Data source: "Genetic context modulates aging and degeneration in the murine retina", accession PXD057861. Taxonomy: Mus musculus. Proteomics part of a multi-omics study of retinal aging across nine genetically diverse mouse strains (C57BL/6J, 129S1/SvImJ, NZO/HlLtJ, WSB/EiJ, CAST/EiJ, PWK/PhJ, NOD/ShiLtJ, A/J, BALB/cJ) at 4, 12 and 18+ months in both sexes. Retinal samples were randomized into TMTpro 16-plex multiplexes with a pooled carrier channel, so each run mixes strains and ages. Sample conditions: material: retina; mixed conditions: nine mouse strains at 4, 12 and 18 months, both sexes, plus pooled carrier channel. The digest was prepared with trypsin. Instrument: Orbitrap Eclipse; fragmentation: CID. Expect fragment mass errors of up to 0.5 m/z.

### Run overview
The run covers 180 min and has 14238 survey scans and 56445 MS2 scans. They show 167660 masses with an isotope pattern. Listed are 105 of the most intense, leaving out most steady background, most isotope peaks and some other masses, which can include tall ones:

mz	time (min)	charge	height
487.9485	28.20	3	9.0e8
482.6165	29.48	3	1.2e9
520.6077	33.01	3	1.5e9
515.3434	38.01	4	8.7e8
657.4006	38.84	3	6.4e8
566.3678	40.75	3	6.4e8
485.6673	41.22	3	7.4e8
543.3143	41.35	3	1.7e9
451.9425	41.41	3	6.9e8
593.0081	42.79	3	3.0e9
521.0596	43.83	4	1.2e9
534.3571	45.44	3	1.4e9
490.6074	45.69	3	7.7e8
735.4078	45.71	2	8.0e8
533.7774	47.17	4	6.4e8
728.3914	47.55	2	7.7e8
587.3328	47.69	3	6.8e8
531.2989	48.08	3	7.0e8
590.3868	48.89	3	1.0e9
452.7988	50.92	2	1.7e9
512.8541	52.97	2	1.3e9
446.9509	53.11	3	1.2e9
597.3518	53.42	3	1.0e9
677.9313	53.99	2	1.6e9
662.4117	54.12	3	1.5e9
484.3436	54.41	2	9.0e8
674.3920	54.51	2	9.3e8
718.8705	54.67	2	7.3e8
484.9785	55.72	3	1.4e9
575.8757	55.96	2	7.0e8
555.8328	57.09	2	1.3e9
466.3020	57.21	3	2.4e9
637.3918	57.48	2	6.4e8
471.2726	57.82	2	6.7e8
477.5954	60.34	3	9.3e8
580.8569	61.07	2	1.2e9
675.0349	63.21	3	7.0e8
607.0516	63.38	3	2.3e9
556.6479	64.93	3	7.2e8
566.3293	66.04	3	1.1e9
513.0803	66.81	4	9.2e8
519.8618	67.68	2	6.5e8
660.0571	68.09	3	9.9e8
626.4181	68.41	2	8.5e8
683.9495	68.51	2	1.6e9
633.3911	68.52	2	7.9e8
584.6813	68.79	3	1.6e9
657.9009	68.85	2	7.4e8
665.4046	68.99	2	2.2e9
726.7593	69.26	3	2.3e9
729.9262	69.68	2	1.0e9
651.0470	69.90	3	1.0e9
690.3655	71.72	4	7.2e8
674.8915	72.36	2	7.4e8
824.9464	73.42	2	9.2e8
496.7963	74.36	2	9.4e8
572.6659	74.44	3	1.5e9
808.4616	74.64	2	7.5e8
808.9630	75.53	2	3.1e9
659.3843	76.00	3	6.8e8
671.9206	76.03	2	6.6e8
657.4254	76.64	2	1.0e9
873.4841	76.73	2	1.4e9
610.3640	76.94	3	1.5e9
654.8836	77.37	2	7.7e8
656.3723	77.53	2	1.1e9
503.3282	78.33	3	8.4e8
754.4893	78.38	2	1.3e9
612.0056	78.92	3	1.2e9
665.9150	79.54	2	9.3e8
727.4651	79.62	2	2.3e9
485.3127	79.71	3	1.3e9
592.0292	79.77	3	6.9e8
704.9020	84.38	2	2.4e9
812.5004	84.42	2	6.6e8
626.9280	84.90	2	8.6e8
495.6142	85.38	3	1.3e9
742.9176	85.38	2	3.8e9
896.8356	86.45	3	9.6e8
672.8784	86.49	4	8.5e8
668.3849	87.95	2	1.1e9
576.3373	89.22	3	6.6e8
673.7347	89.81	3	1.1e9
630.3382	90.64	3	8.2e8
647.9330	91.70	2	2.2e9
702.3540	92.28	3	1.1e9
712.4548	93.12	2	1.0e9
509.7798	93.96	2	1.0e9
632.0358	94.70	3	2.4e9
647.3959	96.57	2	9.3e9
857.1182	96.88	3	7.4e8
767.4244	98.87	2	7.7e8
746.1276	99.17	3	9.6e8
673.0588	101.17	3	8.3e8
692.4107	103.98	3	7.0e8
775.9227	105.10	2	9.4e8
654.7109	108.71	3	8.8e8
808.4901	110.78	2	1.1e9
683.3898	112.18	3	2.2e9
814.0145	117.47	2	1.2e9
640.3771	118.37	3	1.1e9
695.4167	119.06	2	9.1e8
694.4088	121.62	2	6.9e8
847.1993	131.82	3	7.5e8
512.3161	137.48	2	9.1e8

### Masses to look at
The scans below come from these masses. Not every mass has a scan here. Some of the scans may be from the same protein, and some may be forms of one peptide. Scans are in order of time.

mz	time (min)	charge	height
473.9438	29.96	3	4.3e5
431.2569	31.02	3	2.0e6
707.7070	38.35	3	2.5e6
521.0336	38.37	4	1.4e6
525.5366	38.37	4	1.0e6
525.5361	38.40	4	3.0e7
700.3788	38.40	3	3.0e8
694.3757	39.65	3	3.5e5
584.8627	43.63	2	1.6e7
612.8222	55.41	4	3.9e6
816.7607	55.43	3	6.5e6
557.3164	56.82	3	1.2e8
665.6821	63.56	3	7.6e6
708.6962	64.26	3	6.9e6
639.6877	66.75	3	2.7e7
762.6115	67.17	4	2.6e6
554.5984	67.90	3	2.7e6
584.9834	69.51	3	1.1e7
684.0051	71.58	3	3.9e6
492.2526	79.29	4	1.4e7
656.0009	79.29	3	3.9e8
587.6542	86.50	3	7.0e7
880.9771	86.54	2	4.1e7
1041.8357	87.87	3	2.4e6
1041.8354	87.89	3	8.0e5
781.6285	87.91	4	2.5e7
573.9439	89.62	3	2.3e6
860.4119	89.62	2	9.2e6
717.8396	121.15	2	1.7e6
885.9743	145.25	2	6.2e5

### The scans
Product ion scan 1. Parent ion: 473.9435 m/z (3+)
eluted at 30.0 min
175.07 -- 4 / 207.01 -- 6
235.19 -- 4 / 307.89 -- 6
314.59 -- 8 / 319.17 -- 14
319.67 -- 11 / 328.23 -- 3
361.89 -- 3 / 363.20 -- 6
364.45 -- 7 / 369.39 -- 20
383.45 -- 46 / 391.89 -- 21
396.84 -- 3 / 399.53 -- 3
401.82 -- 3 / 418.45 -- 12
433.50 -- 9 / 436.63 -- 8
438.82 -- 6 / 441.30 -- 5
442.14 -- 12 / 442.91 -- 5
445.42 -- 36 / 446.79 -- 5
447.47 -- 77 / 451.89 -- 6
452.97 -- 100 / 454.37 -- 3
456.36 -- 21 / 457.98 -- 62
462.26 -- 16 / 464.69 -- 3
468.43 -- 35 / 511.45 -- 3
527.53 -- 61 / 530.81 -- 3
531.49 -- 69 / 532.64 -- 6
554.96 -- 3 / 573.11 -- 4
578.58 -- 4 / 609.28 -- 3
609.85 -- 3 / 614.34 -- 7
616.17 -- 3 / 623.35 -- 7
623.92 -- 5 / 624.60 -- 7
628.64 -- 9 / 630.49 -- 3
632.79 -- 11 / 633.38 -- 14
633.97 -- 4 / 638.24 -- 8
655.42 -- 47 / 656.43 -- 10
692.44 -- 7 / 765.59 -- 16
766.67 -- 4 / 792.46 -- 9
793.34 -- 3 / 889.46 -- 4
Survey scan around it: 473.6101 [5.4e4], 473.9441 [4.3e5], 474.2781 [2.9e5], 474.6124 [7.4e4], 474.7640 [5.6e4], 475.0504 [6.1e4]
Potential peptides:
- (tmtpro)-LIPHQAGSHR - near certain, 99%
Peaks accounted for:
* 328.23 = y6 2+
* 383.45 = b4 2+
* 396.84 = y7 2+
* 418.45 = b1
* 445.42 = y8 2+
* 447.47 = b5 2+
* 456.36 = y4
* 468.43 = p-H2O 3+
* 511.45 = b7 2+
* 527.53 = y5
* 531.49 = b2
* 532.64 = b2 isotope
* 554.96 = b8 2+
* 628.64 = b3
* 655.42 = y6
* 656.43 = y6 isotope
* 765.59 = b4
* 766.67 = b4 isotope
* 792.46 = y7
* 793.34 = y7 isotope
* 889.46 = y8

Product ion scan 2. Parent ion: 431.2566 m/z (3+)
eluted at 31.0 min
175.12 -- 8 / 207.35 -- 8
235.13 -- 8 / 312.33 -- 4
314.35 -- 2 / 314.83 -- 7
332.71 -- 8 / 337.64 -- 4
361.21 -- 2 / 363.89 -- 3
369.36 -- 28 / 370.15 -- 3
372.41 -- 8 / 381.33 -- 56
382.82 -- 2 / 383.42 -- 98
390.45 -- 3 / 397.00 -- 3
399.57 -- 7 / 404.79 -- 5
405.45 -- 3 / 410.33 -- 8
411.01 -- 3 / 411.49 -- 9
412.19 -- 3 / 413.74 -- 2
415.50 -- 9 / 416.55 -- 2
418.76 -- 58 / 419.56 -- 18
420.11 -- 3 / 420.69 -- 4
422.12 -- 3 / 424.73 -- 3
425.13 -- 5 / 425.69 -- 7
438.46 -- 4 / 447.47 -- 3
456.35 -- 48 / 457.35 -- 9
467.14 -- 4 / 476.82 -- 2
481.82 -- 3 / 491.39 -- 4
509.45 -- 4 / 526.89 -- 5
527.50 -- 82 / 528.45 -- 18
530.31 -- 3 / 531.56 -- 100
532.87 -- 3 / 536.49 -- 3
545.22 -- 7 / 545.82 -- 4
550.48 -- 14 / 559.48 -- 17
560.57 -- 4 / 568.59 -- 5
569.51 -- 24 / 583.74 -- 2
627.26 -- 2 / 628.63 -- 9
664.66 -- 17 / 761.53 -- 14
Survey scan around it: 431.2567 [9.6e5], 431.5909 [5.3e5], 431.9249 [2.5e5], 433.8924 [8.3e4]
Potential peptides:
- (tmtpro)-LIPHAGSHR - near certain, 99%
Peaks accounted for:
* 175.12 = y1
* 312.33 = y2
* 372.41 = y7-H2O 2+
* 381.33 = y7 2+
* 383.42 = b4 2+
* 390.45 = a1
* 418.76 = b5 2+ or b1
* 456.35 = y4
* 457.35 = y4 isotope
* 527.50 = y5
* 528.45 = y5 isotope
* 531.56 = b2
* 550.48 = b8-H2O 2+
* 559.48 = b8 2+
* 628.63 = b3
* 664.66 = y6
* 761.53 = y7

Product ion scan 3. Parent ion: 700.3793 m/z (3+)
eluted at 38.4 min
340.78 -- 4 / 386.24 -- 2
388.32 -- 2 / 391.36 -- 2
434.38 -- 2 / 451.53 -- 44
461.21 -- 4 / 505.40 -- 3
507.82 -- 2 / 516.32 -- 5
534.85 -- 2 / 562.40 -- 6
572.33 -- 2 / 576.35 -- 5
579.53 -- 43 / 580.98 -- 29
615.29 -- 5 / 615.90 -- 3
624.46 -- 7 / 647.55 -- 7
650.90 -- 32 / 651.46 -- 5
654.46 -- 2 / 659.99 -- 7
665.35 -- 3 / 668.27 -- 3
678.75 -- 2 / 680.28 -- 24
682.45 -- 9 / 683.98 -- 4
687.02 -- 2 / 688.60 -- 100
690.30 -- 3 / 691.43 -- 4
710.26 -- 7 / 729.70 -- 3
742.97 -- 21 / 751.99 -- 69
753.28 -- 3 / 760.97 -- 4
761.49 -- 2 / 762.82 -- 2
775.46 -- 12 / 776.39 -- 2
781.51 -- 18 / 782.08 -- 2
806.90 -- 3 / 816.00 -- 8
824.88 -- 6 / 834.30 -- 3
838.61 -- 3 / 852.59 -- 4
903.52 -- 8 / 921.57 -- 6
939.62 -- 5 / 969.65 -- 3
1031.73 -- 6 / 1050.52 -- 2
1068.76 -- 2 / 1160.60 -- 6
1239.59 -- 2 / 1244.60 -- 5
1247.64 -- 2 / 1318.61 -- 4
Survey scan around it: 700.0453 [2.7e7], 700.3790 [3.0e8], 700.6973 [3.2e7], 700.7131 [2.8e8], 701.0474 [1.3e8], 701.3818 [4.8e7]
Potential peptides:
- (tmtpro)-EAAAQQQESATTQK(tmtpro) - near certain, 99%
Peaks accounted for:
* 340.78 = y3 2+
* 451.53 = y1
* 505.40 = b2
* 516.32 = b7 2+
* 534.85 = y7 2+
* 562.40 = y2-NH3
* 576.35 = b3
* 579.53 = y2
* 580.98 = b8 2+
* 624.46 = b9 2+
* 647.55 = b4
* 650.90 = b10-H2O 2+
* 659.99 = b10 2+
* 680.28 = y3
* 751.99 = b12-H2O 2+
* 760.97 = b12 2+
* 775.46 = b5
* 776.39 = b5 isotope
* 781.51 = y4
* 852.59 = y5
* 903.52 = b6
* 921.57 = y6-H2O
* 939.62 = y6
* 1031.73 = b7
* 1068.76 = y7
* 1160.60 = b8
* 1247.64 = b9
* 1318.61 = b10

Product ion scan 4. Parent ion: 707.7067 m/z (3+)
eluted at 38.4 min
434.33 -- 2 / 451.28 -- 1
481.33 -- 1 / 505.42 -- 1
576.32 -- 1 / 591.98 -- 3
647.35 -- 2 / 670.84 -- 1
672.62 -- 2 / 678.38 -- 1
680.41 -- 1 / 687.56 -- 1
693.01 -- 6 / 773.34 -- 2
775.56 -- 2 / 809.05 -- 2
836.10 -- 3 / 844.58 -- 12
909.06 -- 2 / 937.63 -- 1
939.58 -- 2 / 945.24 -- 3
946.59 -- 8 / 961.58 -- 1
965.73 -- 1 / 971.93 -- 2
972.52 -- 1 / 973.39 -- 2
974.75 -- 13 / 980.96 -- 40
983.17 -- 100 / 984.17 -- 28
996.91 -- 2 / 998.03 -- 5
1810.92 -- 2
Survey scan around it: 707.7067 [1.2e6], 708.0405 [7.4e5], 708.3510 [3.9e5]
Potential peptides:
- (tmtpro)-EAAAQQQESATTQK(tmtpro) + a sodium ion in place of a proton (+21.982 Da) (site open) - toss-up, 40%
Peaks accounted for:
* 434.33 = b1
* 591.98 = b8 2+
* 844.58 = y13 2+

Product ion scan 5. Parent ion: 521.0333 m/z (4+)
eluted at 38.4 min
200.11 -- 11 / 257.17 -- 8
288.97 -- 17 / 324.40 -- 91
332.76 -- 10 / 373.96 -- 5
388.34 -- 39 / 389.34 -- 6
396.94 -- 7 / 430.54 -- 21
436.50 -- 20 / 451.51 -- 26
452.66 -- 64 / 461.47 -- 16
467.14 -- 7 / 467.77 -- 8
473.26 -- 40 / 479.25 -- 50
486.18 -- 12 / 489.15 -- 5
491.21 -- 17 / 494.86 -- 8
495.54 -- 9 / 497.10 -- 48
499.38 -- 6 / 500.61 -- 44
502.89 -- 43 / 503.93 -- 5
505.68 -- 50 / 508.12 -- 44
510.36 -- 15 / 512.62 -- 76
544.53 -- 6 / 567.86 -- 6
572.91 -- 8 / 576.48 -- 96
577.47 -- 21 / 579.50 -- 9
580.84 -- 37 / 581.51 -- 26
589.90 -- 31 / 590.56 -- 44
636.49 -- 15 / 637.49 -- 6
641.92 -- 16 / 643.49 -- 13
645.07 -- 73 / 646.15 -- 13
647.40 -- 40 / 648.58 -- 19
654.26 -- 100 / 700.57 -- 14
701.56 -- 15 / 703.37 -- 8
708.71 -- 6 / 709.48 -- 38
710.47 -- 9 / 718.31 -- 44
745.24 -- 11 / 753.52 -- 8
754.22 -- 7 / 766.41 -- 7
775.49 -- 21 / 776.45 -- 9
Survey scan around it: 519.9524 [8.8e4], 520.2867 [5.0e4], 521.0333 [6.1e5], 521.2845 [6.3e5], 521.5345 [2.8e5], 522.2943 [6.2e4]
Potential peptides:
- (tmtpro)-EAAAQQQESAT(-h2o)TQK(tmtpro) - long shot, 35%
- (tmtpro)-EAAAQQQES(-h2o)ATTQK(tmtpro) - long shot, 25%
- (tmtpro)-EAAAQQQESATT(-h2o)QK(tmtpro) - long shot, 25%
Positional isomers that this scan does not fully resolve.
Fragments explained for the leading candidate:
* 451.51 = y1
* 461.47 = y6 2+
* 576.48 = b3
* 577.47 = b3 isotope
* 579.50 = y2
* 580.84 = b8 2+
* 589.90 = y8 2+
* 647.40 = b4
* 648.58 = b4 isotope
* 654.26 = y9 2+
* 701.56 = b11 2+
* 718.31 = y10 2+
* 753.52 = y11 2+
* 775.49 = b5
* 776.45 = b5 isotope

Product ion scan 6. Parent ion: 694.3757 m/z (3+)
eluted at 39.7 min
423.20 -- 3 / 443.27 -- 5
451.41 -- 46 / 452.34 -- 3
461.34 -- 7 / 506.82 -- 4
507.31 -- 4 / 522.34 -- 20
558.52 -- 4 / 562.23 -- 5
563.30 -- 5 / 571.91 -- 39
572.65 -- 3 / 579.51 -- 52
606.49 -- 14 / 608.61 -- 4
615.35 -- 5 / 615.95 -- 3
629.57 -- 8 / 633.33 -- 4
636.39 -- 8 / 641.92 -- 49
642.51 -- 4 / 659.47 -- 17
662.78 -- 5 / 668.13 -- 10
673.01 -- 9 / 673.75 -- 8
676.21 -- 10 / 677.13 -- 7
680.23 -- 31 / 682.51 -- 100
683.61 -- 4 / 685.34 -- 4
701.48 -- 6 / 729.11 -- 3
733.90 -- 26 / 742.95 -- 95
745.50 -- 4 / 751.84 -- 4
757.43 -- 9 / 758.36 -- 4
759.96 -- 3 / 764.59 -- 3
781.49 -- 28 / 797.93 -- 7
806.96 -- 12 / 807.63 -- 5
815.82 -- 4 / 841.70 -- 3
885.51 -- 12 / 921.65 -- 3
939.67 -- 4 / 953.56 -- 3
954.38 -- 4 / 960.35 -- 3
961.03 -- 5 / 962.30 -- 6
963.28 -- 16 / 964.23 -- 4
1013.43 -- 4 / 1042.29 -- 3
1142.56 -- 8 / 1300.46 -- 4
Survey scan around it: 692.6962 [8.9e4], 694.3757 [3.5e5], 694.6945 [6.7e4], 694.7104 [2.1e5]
Compared with scan 3, the neutral mass is about 18.01 Da lighter. Recurring here: scan 3's y1, y2, y3, y4 and y6. Shifted by that mass: that scan's b3 to 558.52, b4 to 629.57, b5 to 757.43, b6 to 885.51, b7 to 1013.43.
Potential peptides:
- (tmtpro)-E(-h2o)AAAQQQESATTQK(tmtpro) - very likely, 85%
Peaks accounted for:
* 451.41 = y1
* 452.34 = y1 isotope
* 507.31 = b7 2+
* 558.52 = b3
* 571.91 = b8 2+
* 579.51 = y2
* 606.49 = b9-H2O 2+
* 615.35 = b9 2+
* 629.57 = b4
* 641.92 = b10-H2O 2+
* 680.23 = y3
* 701.48 = b11 2+
* 742.95 = b12-H2O 2+
* 757.43 = b5
* 758.36 = b5 isotope
* 781.49 = y4
* 797.93 = y12 2+
* 806.96 = b13-H2O 2+
* 885.51 = b6
* 921.65 = y6-H2O
* 939.67 = y6
* 1013.43 = b7
* 1142.56 = b8

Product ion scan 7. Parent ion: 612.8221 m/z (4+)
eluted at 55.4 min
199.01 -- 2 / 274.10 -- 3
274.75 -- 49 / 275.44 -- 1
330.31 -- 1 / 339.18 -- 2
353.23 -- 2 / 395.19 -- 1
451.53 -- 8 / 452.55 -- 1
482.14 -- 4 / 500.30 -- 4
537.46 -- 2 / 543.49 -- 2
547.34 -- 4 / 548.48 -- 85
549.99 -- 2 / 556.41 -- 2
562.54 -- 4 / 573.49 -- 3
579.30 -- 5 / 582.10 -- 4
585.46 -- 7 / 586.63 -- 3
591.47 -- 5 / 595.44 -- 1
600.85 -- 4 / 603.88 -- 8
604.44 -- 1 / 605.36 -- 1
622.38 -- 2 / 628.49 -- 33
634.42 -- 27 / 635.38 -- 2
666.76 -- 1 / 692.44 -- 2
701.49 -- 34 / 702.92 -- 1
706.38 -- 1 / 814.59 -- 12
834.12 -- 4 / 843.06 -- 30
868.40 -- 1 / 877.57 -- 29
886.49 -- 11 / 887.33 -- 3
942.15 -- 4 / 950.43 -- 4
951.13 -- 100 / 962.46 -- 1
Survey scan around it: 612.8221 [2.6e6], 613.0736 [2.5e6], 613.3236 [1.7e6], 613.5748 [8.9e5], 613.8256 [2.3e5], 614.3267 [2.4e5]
Potential peptides:
- (tmtpro)-GEGGTTNPHVFPEGSEPK(tmtpro) - near certain, 99%
Peaks accounted for:
* 274.75 = y2 2+ or b3 2+
* 451.53 = y1
* 452.55 = y1 isotope
* 548.48 = y2 or b3
* 634.42 = y15 3+
* 701.49 = b11 2+
* 814.59 = b13 2+
* 834.12 = b14-H2O 2+
* 843.06 = b14 2+
* 877.57 = b15-H2O 2+
* 886.49 = b15 2+
* 950.43 = y6
* 951.13 = y15 2+ or b16 2+

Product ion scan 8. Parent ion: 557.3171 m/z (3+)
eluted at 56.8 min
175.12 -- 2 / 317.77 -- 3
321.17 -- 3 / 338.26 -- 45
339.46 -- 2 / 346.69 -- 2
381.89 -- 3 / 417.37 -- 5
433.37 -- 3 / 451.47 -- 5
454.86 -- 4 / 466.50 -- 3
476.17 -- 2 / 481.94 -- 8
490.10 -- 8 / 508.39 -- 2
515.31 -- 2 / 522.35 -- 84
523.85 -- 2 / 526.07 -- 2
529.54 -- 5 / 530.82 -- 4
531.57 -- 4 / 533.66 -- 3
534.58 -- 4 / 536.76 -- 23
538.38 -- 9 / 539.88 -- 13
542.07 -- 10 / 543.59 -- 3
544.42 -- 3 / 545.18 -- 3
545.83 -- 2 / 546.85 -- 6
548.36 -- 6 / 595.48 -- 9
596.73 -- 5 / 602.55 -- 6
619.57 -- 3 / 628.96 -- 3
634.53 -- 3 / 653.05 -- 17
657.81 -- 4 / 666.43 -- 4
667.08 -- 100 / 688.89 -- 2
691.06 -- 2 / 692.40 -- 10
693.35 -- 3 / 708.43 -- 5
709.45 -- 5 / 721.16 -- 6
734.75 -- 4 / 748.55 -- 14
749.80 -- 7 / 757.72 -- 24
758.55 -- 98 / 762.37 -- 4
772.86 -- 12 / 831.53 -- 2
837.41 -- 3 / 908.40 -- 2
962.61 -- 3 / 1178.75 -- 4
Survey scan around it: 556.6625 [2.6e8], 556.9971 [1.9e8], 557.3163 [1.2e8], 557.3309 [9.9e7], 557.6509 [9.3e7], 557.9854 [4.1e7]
Potential peptides:
- (tmtpro)-QYLLRPQEYR - near certain, 99%
Peaks accounted for:
* 175.12 = y1
* 338.26 = y2
* 433.37 = b1
* 490.10 = b5 2+
* 595.48 = y4
* 602.55 = b7 2+
* 619.57 = y9 2+
* 667.08 = b8 2+
* 692.40 = y5
* 693.35 = y5 isotope
* 709.45 = b3
* 748.55 = b9 2+

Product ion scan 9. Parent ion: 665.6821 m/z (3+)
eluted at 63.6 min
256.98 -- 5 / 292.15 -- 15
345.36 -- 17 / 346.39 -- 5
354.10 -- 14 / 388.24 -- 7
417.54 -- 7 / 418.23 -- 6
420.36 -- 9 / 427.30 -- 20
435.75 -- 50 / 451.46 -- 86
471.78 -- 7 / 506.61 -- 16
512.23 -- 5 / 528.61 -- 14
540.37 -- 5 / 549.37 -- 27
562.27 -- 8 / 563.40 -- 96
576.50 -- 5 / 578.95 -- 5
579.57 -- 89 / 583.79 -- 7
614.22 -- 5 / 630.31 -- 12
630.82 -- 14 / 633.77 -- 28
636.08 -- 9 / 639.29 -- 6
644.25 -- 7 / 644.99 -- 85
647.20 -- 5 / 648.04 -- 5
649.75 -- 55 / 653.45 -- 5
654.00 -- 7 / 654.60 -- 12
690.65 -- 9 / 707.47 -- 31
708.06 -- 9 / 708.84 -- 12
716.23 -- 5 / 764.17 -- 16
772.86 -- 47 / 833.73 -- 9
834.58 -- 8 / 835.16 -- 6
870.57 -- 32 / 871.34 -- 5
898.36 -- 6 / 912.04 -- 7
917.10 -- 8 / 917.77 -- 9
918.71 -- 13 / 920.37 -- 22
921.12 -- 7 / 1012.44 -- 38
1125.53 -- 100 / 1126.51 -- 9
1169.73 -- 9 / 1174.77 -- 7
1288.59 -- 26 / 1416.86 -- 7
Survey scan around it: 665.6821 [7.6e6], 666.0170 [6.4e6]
Potential peptides:
- (tmtpro)-YAEDDNIYQQK(tmtpro) - near certain, 99%
Peaks accounted for:
* 435.75 = y4 2+
* 451.46 = y1
* 506.61 = b6 2+
* 540.37 = y6-H2O 2+
* 549.37 = y6 2+
* 563.40 = b7 2+
* 579.57 = y2
* 636.08 = b8-H2O 2+
* 644.99 = b8 2+
* 707.47 = y3
* 708.84 = b9 2+
* 764.17 = b10-H2O 2+ or y10 2+
* 772.86 = b10 2+
* 870.57 = y4
* 898.36 = b5
* 1012.44 = b6
* 1125.53 = b7
* 1126.51 = b7 isotope
* 1288.59 = b8

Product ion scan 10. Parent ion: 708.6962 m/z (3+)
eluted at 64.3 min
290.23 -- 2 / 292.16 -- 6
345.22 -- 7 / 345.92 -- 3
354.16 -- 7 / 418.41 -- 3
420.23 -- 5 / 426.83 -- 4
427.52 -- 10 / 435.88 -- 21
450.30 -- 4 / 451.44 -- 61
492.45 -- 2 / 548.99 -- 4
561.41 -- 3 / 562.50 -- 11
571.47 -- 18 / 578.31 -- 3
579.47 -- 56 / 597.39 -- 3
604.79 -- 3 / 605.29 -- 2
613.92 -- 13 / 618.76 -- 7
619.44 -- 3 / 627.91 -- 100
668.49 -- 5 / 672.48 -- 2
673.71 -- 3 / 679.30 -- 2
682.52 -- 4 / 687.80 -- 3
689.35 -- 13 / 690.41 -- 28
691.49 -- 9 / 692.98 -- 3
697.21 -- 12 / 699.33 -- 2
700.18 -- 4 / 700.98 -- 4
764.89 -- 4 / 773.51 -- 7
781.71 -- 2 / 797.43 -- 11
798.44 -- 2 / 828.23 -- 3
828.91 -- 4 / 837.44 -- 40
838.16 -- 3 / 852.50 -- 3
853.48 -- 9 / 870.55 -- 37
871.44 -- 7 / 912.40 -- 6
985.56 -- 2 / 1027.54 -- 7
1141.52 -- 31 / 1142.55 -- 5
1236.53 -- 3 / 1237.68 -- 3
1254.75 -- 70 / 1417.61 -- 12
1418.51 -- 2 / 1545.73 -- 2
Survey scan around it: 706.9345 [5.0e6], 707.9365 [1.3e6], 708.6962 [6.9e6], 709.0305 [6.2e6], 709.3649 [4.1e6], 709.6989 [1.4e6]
Compared with scan 9, the neutral mass is about 129.04 Da heavier. Recurring here: scan 9's y1, y2, y4 and y4 2+. Shifted by that mass, divided by the ion's charge: that scan's b5 to 1027.54 (b6 here), b6 to 1141.52 (b7 here), b6 2+ to 571.47 (b7 2+ here), b7 to 1254.75 (b8 here), b7 2+ to 627.91 (b8 2+ here).
Potential peptides:
- (tmtpro)-EYAEDDNIYQQK(tmtpro) - near certain, 99%
Peaks accounted for:
* 290.23 = y2 2+
* 435.88 = y4 2+
* 451.44 = y1
* 492.45 = y5 2+
* 561.41 = y2-H2O
* 562.50 = b7-H2O 2+ or y2-NH3
* 571.47 = b7 2+
* 579.47 = y2
* 597.39 = b2
* 627.91 = b8 2+
* 668.49 = b3
* 689.35 = y3-H2O
* 690.41 = y3-NH3
* 691.49 = y3-NH3 isotope
* 773.51 = b10 2+
* 797.43 = b4
* 798.44 = b4 isotope
* 837.44 = b11 2+
* 852.50 = y4-H2O
* 853.48 = y4-NH3
* 870.55 = y4
* 871.44 = y4 isotope
* 912.40 = b5
* 1027.54 = b6
* 1141.52 = b7
* 1142.55 = b7 isotope
* 1254.75 = b8
* 1417.61 = b9
* 1418.51 = b9 isotope
* 1545.73 = b10

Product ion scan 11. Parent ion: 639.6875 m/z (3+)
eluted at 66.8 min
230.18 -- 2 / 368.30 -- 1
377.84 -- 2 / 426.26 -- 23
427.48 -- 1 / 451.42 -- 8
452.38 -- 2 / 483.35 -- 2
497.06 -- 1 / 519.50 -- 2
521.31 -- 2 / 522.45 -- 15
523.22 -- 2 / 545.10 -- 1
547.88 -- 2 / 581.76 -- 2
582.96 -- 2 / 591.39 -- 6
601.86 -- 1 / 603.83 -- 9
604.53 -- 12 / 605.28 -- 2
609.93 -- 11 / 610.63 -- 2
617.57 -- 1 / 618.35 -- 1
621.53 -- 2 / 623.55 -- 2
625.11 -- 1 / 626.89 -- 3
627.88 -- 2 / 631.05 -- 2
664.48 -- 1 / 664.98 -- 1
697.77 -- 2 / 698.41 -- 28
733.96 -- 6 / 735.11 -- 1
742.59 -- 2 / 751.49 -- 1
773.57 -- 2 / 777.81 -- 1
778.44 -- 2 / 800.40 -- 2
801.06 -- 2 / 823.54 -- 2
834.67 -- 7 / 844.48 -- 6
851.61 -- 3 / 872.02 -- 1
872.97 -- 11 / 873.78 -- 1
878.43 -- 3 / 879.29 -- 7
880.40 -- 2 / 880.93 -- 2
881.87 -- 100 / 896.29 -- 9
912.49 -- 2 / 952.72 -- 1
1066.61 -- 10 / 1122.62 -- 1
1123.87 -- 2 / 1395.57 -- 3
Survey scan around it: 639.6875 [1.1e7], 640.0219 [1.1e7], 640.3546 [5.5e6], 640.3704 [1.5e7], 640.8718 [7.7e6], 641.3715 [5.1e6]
Potential peptides:
- (tmtpro)-RFQDWGSVDAK(tmtpro) - near certain, 99%
Peaks accounted for:
* 426.26 = b4 2+
* 451.42 = y1
* 452.38 = y1 isotope
* 522.45 = y2
* 547.88 = b6 2+
* 698.41 = b9 2+
* 733.96 = b10 2+
* 823.54 = y5
* 851.61 = b4
* 1066.61 = y7

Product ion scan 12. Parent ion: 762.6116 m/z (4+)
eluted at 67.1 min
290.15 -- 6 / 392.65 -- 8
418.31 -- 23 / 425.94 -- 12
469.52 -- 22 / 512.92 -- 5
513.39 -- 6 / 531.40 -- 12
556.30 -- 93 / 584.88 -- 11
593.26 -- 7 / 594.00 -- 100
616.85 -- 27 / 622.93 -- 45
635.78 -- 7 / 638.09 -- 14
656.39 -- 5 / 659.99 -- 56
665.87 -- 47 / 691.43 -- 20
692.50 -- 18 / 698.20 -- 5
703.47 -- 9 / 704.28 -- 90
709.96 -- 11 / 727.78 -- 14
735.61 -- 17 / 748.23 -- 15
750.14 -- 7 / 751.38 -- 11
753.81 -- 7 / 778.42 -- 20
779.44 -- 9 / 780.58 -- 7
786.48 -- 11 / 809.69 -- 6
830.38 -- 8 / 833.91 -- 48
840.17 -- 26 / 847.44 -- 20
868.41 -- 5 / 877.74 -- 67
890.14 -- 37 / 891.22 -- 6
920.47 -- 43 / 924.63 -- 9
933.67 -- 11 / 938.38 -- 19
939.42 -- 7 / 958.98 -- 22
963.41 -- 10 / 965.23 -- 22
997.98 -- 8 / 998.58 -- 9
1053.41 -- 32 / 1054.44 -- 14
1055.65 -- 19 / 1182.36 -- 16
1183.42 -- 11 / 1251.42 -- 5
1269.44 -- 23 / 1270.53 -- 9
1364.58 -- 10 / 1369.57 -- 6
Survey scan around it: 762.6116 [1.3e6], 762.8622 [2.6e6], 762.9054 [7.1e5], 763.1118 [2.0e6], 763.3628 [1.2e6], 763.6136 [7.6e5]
Potential peptides:
- (tmtpro)-EDHK(tmtpro)GVMMELSEDC(cam)SC(cam)IQDR - near certain, 99%
Peaks accounted for:
* 290.15 = y2
* 418.31 = y3
* 513.39 = y4-H2O
* 531.40 = y4
* 594.00 = b10 3+
* 622.93 = b11 3+
* 638.09 = b6 2+
* 665.87 = b12 3+
* 691.43 = y5
* 703.47 = b7 2+
* 704.28 = b13 3+
* 778.42 = y6
* 779.44 = y6 isotope
* 786.48 = b15 3+
* 833.91 = y18 3+ or b9 2+
* 877.74 = b17 3+
* 890.14 = b10 2+
* 920.47 = b18 3+
* 924.63 = b11-H2O 2+
* 933.67 = b11 2+
* 938.38 = y7
* 939.42 = y7 isotope
* 965.23 = y16 2+
* 997.98 = b12 2+
* 1053.41 = y8
* 1054.44 = y8 isotope
* 1055.65 = b13 2+
* 1182.36 = y9
* 1183.42 = y9 isotope
* 1251.42 = y10-H2O
* 1269.44 = y10
* 1270.53 = y10 isotope

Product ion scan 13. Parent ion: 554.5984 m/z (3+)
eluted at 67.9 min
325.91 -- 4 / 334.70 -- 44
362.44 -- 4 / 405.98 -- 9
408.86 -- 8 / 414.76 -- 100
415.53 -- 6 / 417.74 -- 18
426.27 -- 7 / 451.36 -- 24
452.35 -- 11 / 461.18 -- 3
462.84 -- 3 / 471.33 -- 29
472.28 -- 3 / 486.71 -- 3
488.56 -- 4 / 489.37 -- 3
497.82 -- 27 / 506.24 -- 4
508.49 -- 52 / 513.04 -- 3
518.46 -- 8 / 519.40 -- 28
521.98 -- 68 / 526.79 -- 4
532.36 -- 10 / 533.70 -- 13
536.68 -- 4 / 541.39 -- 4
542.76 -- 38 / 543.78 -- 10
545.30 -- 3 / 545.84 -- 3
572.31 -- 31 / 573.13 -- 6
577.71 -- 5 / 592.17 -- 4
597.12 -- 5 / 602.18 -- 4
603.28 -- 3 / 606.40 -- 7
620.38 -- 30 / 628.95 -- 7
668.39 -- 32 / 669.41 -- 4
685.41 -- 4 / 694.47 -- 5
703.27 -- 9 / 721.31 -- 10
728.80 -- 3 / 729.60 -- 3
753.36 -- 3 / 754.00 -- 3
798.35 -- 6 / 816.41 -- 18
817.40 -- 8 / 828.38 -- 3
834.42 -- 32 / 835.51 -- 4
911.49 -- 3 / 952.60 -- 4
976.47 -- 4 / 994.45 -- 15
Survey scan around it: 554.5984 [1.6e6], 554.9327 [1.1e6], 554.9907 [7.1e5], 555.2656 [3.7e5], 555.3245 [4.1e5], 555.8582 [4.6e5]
Potential peptides:
- NC(cam)MLTTLC(cam)C(cam)GK(tmtpro) - near certain, 99%
Peaks accounted for:
* 334.70 = y3 2+
* 408.86 = b7-H2O 2+
* 414.76 = y4 2+
* 417.74 = b7 2+
* 451.36 = y1
* 471.33 = y5 2+
* 497.82 = b8 2+
* 508.49 = y2
* 521.98 = y6 2+
* 572.31 = y7 2+
* 606.40 = b10 2+
* 620.38 = b5
* 628.95 = y8 2+
* 668.39 = y3
* 669.41 = y3 isotope
* 694.47 = y9 2+
* 703.27 = b6-H2O
* 721.31 = b6
* 816.41 = b7-H2O
* 817.40 = b7-H2O isotope
* 828.38 = y4
* 834.42 = b7
* 835.51 = b7 isotope
* 976.47 = b8-H2O
* 994.45 = b8

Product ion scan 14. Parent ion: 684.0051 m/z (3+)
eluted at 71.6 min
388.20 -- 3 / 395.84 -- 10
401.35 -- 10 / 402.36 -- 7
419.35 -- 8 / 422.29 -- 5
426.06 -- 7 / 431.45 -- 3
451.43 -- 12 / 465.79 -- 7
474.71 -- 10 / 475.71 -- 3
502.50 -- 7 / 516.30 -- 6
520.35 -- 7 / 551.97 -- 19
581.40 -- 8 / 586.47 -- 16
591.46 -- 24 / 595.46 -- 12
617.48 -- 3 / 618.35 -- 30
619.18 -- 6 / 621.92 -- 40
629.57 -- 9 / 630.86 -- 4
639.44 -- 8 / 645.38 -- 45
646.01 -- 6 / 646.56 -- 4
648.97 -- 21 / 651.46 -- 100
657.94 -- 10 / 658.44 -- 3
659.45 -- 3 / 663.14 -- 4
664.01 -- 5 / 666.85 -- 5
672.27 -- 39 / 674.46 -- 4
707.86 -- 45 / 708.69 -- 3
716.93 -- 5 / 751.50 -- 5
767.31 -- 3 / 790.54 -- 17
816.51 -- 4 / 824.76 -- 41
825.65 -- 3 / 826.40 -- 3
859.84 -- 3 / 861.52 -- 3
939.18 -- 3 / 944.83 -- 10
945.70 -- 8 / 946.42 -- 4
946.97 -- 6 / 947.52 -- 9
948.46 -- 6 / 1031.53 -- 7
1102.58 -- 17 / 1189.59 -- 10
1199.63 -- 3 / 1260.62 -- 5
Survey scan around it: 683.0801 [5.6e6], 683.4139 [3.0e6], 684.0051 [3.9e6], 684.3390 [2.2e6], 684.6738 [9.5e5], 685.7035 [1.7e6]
Potential peptides:
- (tmtpro)-NPLGDDDASATAS(ph)K(tmtpro) - near certain, 98%
Peaks accounted for:
* 395.84 = y4 2+
* 401.35 = b5 2+
* 419.35 = b1
* 431.45 = y5 2+
* 451.43 = y1
* 520.35 = y2-H3PO4
* 551.97 = b8 2+
* 586.47 = b9-H2O 2+
* 591.46 = y3-H3PO4
* 595.46 = b9 2+
* 618.35 = y2
* 619.18 = y2 isotope
* 621.92 = b10-H2O 2+
* 629.57 = b3
* 630.86 = b10 2+
* 651.46 = p-H3PO4 3+
* 707.86 = b12-H2O 2+
* 716.93 = b12 2+
* 751.50 = b13-H3PO4 2+
* 790.54 = y4
* 816.51 = y13 2+
* 861.52 = y5
* 1031.53 = b7
* 1102.58 = b8
* 1189.59 = b9
* 1260.62 = b10

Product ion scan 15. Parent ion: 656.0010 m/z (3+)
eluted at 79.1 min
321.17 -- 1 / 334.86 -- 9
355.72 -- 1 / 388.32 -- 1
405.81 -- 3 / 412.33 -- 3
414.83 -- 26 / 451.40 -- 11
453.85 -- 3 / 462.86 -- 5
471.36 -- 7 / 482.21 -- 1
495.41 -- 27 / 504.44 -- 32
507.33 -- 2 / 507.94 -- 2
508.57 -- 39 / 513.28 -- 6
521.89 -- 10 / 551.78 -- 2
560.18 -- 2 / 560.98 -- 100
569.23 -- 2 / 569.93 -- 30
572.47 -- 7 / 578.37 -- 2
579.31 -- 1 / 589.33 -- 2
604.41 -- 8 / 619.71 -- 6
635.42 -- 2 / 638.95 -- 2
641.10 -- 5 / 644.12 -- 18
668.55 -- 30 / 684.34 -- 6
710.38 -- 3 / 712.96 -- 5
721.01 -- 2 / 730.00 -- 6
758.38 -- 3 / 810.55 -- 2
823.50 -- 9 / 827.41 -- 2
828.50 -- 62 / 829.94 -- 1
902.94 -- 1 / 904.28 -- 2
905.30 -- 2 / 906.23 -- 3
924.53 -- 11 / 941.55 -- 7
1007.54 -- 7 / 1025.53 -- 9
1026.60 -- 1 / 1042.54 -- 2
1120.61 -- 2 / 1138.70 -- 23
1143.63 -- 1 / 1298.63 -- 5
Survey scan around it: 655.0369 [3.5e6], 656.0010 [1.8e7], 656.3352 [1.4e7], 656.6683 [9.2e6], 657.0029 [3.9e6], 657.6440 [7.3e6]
Against scan 13, the neutral mass is about 304.21 Da heavier. Recurring here: that scan's y2, y3, y3 2+, y4, y4 2+, y5 2+, y6 2+ and y7 2+. Shifted by that mass, divided by the ion's charge: scan 13's b5 to 924.53, b6 to 1025.53, b7 to 1138.70, b7 2+ to 569.93, b8 to 1298.63.
Potential peptides:
- (tmtpro)-NC(cam)MLTTLC(cam)C(cam)GK(tmtpro) - near certain, 99%
Peaks accounted for:
* 334.86 = y3 2+
* 414.83 = y4 2+
* 451.40 = y1
* 453.85 = b5-H2O 2+
* 471.36 = y5 2+
* 504.44 = b6-H2O 2+
* 508.57 = y2
* 521.89 = y6 2+
* 560.98 = b7-H2O 2+
* 569.93 = b7 2+
* 572.47 = y7 2+
* 641.10 = b8-H2O 2+
* 668.55 = y3
* 710.38 = b3
* 730.00 = b9 2+
* 758.38 = b10 2+
* 823.50 = b4
* 828.50 = y4
* 924.53 = b5
* 941.55 = y5
* 1007.54 = b6-H2O
* 1025.53 = b6
* 1026.60 = b6 isotope
* 1042.54 = y6
* 1138.70 = b7
* 1143.63 = y7
* 1298.63 = b8

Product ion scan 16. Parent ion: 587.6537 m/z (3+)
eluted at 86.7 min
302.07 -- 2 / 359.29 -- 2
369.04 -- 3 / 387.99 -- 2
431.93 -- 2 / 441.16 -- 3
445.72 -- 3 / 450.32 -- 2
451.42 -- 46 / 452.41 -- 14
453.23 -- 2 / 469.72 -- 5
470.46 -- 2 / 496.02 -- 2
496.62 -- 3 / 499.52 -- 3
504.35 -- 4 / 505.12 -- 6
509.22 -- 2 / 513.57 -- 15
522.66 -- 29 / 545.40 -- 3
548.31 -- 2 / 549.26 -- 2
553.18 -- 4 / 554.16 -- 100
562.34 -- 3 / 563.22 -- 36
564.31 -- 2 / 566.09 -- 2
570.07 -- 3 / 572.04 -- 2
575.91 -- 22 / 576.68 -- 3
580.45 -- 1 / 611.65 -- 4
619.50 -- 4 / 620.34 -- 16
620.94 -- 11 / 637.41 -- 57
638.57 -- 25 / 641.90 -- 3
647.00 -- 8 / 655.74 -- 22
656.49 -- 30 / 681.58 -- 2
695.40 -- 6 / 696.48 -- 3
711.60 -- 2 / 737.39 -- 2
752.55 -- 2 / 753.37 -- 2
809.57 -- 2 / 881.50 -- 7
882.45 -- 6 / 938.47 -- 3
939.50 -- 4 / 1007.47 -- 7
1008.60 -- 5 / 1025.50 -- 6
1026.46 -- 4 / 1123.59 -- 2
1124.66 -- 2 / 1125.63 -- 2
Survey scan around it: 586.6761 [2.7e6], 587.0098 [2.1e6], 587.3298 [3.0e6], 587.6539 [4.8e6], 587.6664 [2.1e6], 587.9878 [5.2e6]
Against scan 11, the neutral mass is about 156.10 Da lighter. Shared peaks include that scan's y1. Moved by the same mass, divided by the ion's charge: scan 11's b4 to 695.40 (b3 here), b6 2+ to 469.72 (b5 2+ here), b9 2+ to 620.34 (b8 2+ here).
Potential peptides:
- (tmtpro)-FQDWGSVDAK(tmtpro) - near certain, 99%
Peaks accounted for:
* 451.42 = y1
* 469.72 = b5 2+
* 513.57 = b6 2+
* 554.16 = b7-H2O 2+
* 562.34 = b2-H2O
* 563.22 = b7 2+
* 619.50 = y3-H2O
* 620.34 = b8 2+
* 637.41 = y3
* 638.57 = y3 isotope
* 647.00 = b9-H2O 2+ or y9-NH3 2+
* 655.74 = b9 2+ or y9 2+
* 695.40 = b3
* 696.48 = b3 isotope
* 881.50 = b4
* 938.47 = b5
* 1025.50 = b6
* 1026.46 = b6 isotope

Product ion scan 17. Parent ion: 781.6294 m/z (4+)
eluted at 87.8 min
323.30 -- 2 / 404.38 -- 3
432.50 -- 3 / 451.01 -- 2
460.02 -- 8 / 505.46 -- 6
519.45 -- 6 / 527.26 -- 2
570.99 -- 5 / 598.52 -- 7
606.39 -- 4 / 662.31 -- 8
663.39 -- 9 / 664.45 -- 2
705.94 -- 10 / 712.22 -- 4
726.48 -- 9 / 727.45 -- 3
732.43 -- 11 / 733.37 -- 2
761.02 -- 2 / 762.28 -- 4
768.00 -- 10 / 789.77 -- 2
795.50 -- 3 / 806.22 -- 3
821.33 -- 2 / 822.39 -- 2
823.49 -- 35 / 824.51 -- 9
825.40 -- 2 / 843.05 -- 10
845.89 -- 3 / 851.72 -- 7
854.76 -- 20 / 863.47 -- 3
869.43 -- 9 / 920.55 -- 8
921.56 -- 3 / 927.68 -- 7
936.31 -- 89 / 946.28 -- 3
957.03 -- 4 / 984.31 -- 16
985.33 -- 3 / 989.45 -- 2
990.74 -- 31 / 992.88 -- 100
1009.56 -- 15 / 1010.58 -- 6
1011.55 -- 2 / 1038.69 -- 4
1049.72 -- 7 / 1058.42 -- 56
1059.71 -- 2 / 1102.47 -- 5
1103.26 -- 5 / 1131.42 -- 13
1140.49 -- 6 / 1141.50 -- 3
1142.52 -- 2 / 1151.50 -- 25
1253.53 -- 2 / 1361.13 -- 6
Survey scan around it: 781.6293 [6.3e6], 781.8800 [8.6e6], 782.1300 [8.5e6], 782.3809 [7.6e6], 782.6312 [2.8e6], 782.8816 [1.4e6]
Potential peptides:
- (tmtpro)-VDSGC(cam)WMLYERPNYQGHQYFLR - near certain, 99%
Peaks accounted for:
* 404.38 = b1
* 432.50 = y6 2+
* 519.45 = b2
* 598.52 = y4
* 606.39 = b3
* 663.39 = b4
* 664.45 = b4 isotope
* 705.94 = y16 3+
* 726.48 = y5
* 727.45 = y5 isotope
* 768.00 = y17 3+
* 795.50 = a5
* 823.49 = b5
* 824.51 = b5 isotope
* 851.72 = b11 2+
* 854.76 = y13 2+
* 863.47 = y6
* 869.43 = y20 3+
* 920.55 = y7
* 921.56 = y7 isotope
* 936.31 = y14 2+
* 957.03 = b13 2+
* 992.88 = y15 2+
* 1009.56 = b6
* 1010.58 = b6 isotope
* 1038.69 = b14 2+
* 1058.42 = y16 2+
* 1131.42 = b16 2+
* 1140.49 = b7
* 1141.50 = b7 isotope
* 1151.50 = y17 2+
* 1253.53 = b8

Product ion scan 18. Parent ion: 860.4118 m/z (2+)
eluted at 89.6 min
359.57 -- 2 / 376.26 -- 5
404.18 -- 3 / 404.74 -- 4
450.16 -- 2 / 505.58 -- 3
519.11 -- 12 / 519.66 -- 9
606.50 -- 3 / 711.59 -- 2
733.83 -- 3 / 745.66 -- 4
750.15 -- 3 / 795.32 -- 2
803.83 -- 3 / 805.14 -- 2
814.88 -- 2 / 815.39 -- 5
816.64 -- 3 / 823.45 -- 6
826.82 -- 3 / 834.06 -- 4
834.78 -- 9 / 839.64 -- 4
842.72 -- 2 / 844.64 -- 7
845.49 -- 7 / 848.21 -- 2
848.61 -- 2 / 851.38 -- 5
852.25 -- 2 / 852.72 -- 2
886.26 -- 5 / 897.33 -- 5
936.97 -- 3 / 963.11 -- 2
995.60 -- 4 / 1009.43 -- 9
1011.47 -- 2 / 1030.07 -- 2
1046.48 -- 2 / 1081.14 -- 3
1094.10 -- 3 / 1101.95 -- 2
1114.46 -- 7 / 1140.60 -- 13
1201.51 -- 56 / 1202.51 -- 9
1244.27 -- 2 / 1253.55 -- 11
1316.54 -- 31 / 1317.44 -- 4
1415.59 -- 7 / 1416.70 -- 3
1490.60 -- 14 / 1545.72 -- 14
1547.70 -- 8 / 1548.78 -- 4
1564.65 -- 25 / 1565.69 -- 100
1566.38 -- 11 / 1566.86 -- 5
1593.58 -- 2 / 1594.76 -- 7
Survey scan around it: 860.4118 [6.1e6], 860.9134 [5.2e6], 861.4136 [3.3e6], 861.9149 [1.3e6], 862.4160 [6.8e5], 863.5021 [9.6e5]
Compared with scan 17, this peptide measures about 1403.68 Da lighter. The peaks in common include that scan's b1, b2, b5, b6, b7 and b8.
Potential peptides:
- (tmtpro)-VDSGC(cam)WMLYER - near certain, 99%
Peaks accounted for:
* 376.26 = a1
* 404.18 = b1
* 450.16 = y3-NH3
* 519.11 = b2
* 823.45 = b5
* 851.38 = p-H2O 2+
* 897.33 = y6
* 1009.43 = b6
* 1114.46 = y8
* 1140.60 = b7
* 1201.51 = y9
* 1202.51 = y9 isotope
* 1253.55 = b8
* 1316.54 = y10
* 1317.44 = y10 isotope
* 1416.70 = b9
* 1545.72 = b10

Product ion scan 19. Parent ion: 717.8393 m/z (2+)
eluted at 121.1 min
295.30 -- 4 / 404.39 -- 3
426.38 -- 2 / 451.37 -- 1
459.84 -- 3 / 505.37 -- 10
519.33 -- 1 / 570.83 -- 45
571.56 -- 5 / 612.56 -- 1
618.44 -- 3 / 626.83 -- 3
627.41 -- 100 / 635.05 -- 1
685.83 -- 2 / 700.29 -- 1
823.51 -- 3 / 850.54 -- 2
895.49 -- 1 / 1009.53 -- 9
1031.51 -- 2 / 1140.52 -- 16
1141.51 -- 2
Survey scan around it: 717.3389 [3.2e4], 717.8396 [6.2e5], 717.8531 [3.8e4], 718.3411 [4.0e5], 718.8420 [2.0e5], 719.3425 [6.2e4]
Compared with scan 18, the neutral mass is about 285.14 Da lighter. Recurring here: scan 18's b1, b5, b6 and b7. Shifted by that mass: scan 18's y10 to 1031.51 (y8 here).
Potential peptides:
- (tmtpro)-VDSGC(cam)WMLY - very likely, 90%
Peaks accounted for:
* 295.30 = y2
* 404.39 = b1
* 426.38 = y3
* 823.51 = b5
* 1009.53 = b6
* 1031.51 = y8
* 1140.52 = b7
* 1141.51 = b7 isotope

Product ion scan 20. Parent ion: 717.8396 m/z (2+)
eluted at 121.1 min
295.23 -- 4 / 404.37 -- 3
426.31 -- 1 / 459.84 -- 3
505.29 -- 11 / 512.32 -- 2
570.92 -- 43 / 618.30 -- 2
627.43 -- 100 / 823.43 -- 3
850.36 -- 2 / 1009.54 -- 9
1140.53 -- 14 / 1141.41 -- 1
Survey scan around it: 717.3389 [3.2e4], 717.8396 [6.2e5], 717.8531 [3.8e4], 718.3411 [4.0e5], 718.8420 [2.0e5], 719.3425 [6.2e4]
Same precursor as scan 19 and at about the same time. Recurring here: scan 19's b1, b5, b6, b7, y2 and y3.
Potential peptides:
- (tmtpro)-VDSGC(cam)WMLY - very likely, 90%
Peaks accounted for:
* 295.23 = y2
* 404.37 = b1
* 426.31 = y3
* 823.43 = b5
* 1009.54 = b6
* 1140.53 = b7
* 1141.41 = b7 isotope

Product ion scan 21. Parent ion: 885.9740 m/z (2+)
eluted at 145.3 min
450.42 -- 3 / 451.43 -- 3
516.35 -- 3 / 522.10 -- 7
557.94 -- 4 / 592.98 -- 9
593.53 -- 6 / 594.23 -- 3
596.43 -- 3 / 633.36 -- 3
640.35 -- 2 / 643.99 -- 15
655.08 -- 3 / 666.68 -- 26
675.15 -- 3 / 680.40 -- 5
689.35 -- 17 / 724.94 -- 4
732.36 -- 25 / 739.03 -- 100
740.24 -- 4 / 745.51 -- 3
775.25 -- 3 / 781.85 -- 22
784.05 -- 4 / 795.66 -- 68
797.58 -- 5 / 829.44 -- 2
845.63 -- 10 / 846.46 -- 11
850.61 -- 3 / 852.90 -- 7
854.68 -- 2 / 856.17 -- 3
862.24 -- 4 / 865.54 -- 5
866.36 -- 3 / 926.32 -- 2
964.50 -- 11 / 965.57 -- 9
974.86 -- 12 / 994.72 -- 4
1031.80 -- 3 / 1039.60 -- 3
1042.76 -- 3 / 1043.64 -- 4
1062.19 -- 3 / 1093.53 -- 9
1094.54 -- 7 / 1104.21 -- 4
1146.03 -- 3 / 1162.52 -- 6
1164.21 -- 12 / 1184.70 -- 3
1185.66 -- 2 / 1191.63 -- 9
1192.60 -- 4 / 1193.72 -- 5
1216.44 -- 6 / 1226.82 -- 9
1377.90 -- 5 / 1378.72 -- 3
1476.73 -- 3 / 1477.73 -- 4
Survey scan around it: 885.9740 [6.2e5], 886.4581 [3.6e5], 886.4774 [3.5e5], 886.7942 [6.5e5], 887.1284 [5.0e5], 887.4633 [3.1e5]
Potential peptides:
- (tmtpro)-SLQVLEGC(cam)WVLY - very likely, 90%
Peaks accounted for:
* 633.36 = b3
* 732.36 = b4
* 845.63 = b5
* 926.32 = y7
* 974.86 = b6
* 1031.80 = b7
* 1039.60 = y8
* 1191.63 = b8
* 1192.60 = b8 isotope
* 1377.90 = b9
* 1378.72 = b9 isotope
* 1476.73 = b10

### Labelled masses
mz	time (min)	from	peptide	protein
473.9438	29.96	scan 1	(tmtpro)-LIPHQAGSHR	a variant or close relative of Crygc
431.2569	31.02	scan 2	(tmtpro)-LIPHAGSHR	Crygc (or a close relative)
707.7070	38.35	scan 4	(tmtpro)-EAAAQQQESATTQK(tmtpro) plus a sodium ion in place of a proton (+21.982 Da), site not determined (only a guess)	Rho, if the peptide is right
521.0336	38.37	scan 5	(tmtpro)-EAAAQQQESAT(-h2o)TQK(tmtpro) (site uncertain)	Rho
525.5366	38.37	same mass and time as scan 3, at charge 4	(tmtpro)-EAAAQQQESATTQK(tmtpro)	Rho
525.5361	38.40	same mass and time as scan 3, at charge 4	(tmtpro)-EAAAQQQESATTQK(tmtpro)	Rho
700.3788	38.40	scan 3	(tmtpro)-EAAAQQQESATTQK(tmtpro)	Rho
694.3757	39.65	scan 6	(tmtpro)-E(-h2o)AAAQQQESATTQK(tmtpro)	Rho
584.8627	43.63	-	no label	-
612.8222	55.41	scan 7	(tmtpro)-GEGGTTNPHVFPEGSEPK(tmtpro)	Otub1
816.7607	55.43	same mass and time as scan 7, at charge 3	(tmtpro)-GEGGTTNPHVFPEGSEPK(tmtpro)	Otub1
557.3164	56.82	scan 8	(tmtpro)-QYLLRPQEYR	Crygc
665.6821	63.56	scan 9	(tmtpro)-YAEDDNIYQQK(tmtpro)	Otub1
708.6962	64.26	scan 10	(tmtpro)-EYAEDDNIYQQK(tmtpro)	Otub1
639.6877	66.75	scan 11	(tmtpro)-RFQDWGSVDAK(tmtpro)	Crygc
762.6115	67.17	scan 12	(tmtpro)-EDHK(tmtpro)GVMMELSEDC(cam)SC(cam)IQDR	Crygc
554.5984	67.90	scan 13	NC(cam)MLTTLC(cam)C(cam)GK(tmtpro)	Rho
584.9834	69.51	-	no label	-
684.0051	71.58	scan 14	(tmtpro)-NPLGDDDASATAS(ph)K(tmtpro)	Rho
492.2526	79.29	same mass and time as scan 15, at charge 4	(tmtpro)-NC(cam)MLTTLC(cam)C(cam)GK(tmtpro)	Rho
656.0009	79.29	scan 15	(tmtpro)-NC(cam)MLTTLC(cam)C(cam)GK(tmtpro)	Rho
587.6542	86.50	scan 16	(tmtpro)-FQDWGSVDAK(tmtpro)	Crygc
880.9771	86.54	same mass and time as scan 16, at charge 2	(tmtpro)-FQDWGSVDAK(tmtpro)	Crygc
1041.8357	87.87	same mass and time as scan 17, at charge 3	(tmtpro)-VDSGC(cam)WMLYERPNYQGHQYFLR	Crygc (or a close relative)
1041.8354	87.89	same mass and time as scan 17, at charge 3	(tmtpro)-VDSGC(cam)WMLYERPNYQGHQYFLR	Crygc (or a close relative)
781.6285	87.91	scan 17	(tmtpro)-VDSGC(cam)WMLYERPNYQGHQYFLR	Crygc (or a close relative)
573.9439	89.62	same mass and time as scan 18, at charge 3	(tmtpro)-VDSGC(cam)WMLYER	Crygc (or a close relative)
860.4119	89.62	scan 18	(tmtpro)-VDSGC(cam)WMLYER	Crygc (or a close relative)
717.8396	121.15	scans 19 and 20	(tmtpro)-VDSGC(cam)WMLY	Crygc (or a close relative)
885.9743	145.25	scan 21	(tmtpro)-SLQVLEGC(cam)WVLY	Crygc

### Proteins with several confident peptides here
- Scans 1, 2, 8, 11, 12, 16, 17, 18, 19, 20 and 21: 10 peptides of Gamma-crystallin C (Crygc, Q61597) or of its close relatives.
- Scans 3, 5, 6, 13, 14 and 15: 3 peptides of Rhodopsin (Rho, P15409). These scans cover residues 232-245 and 315-339 of its 348 residues. Scan 4 may belong here too.
- Scans 7, 9 and 10: 3 peptides of Ubiquitin thioesterase OTUB1 (Otub1, Q7TQI3). These scans cover residues 60-71 and 239-256 of its 271 residues.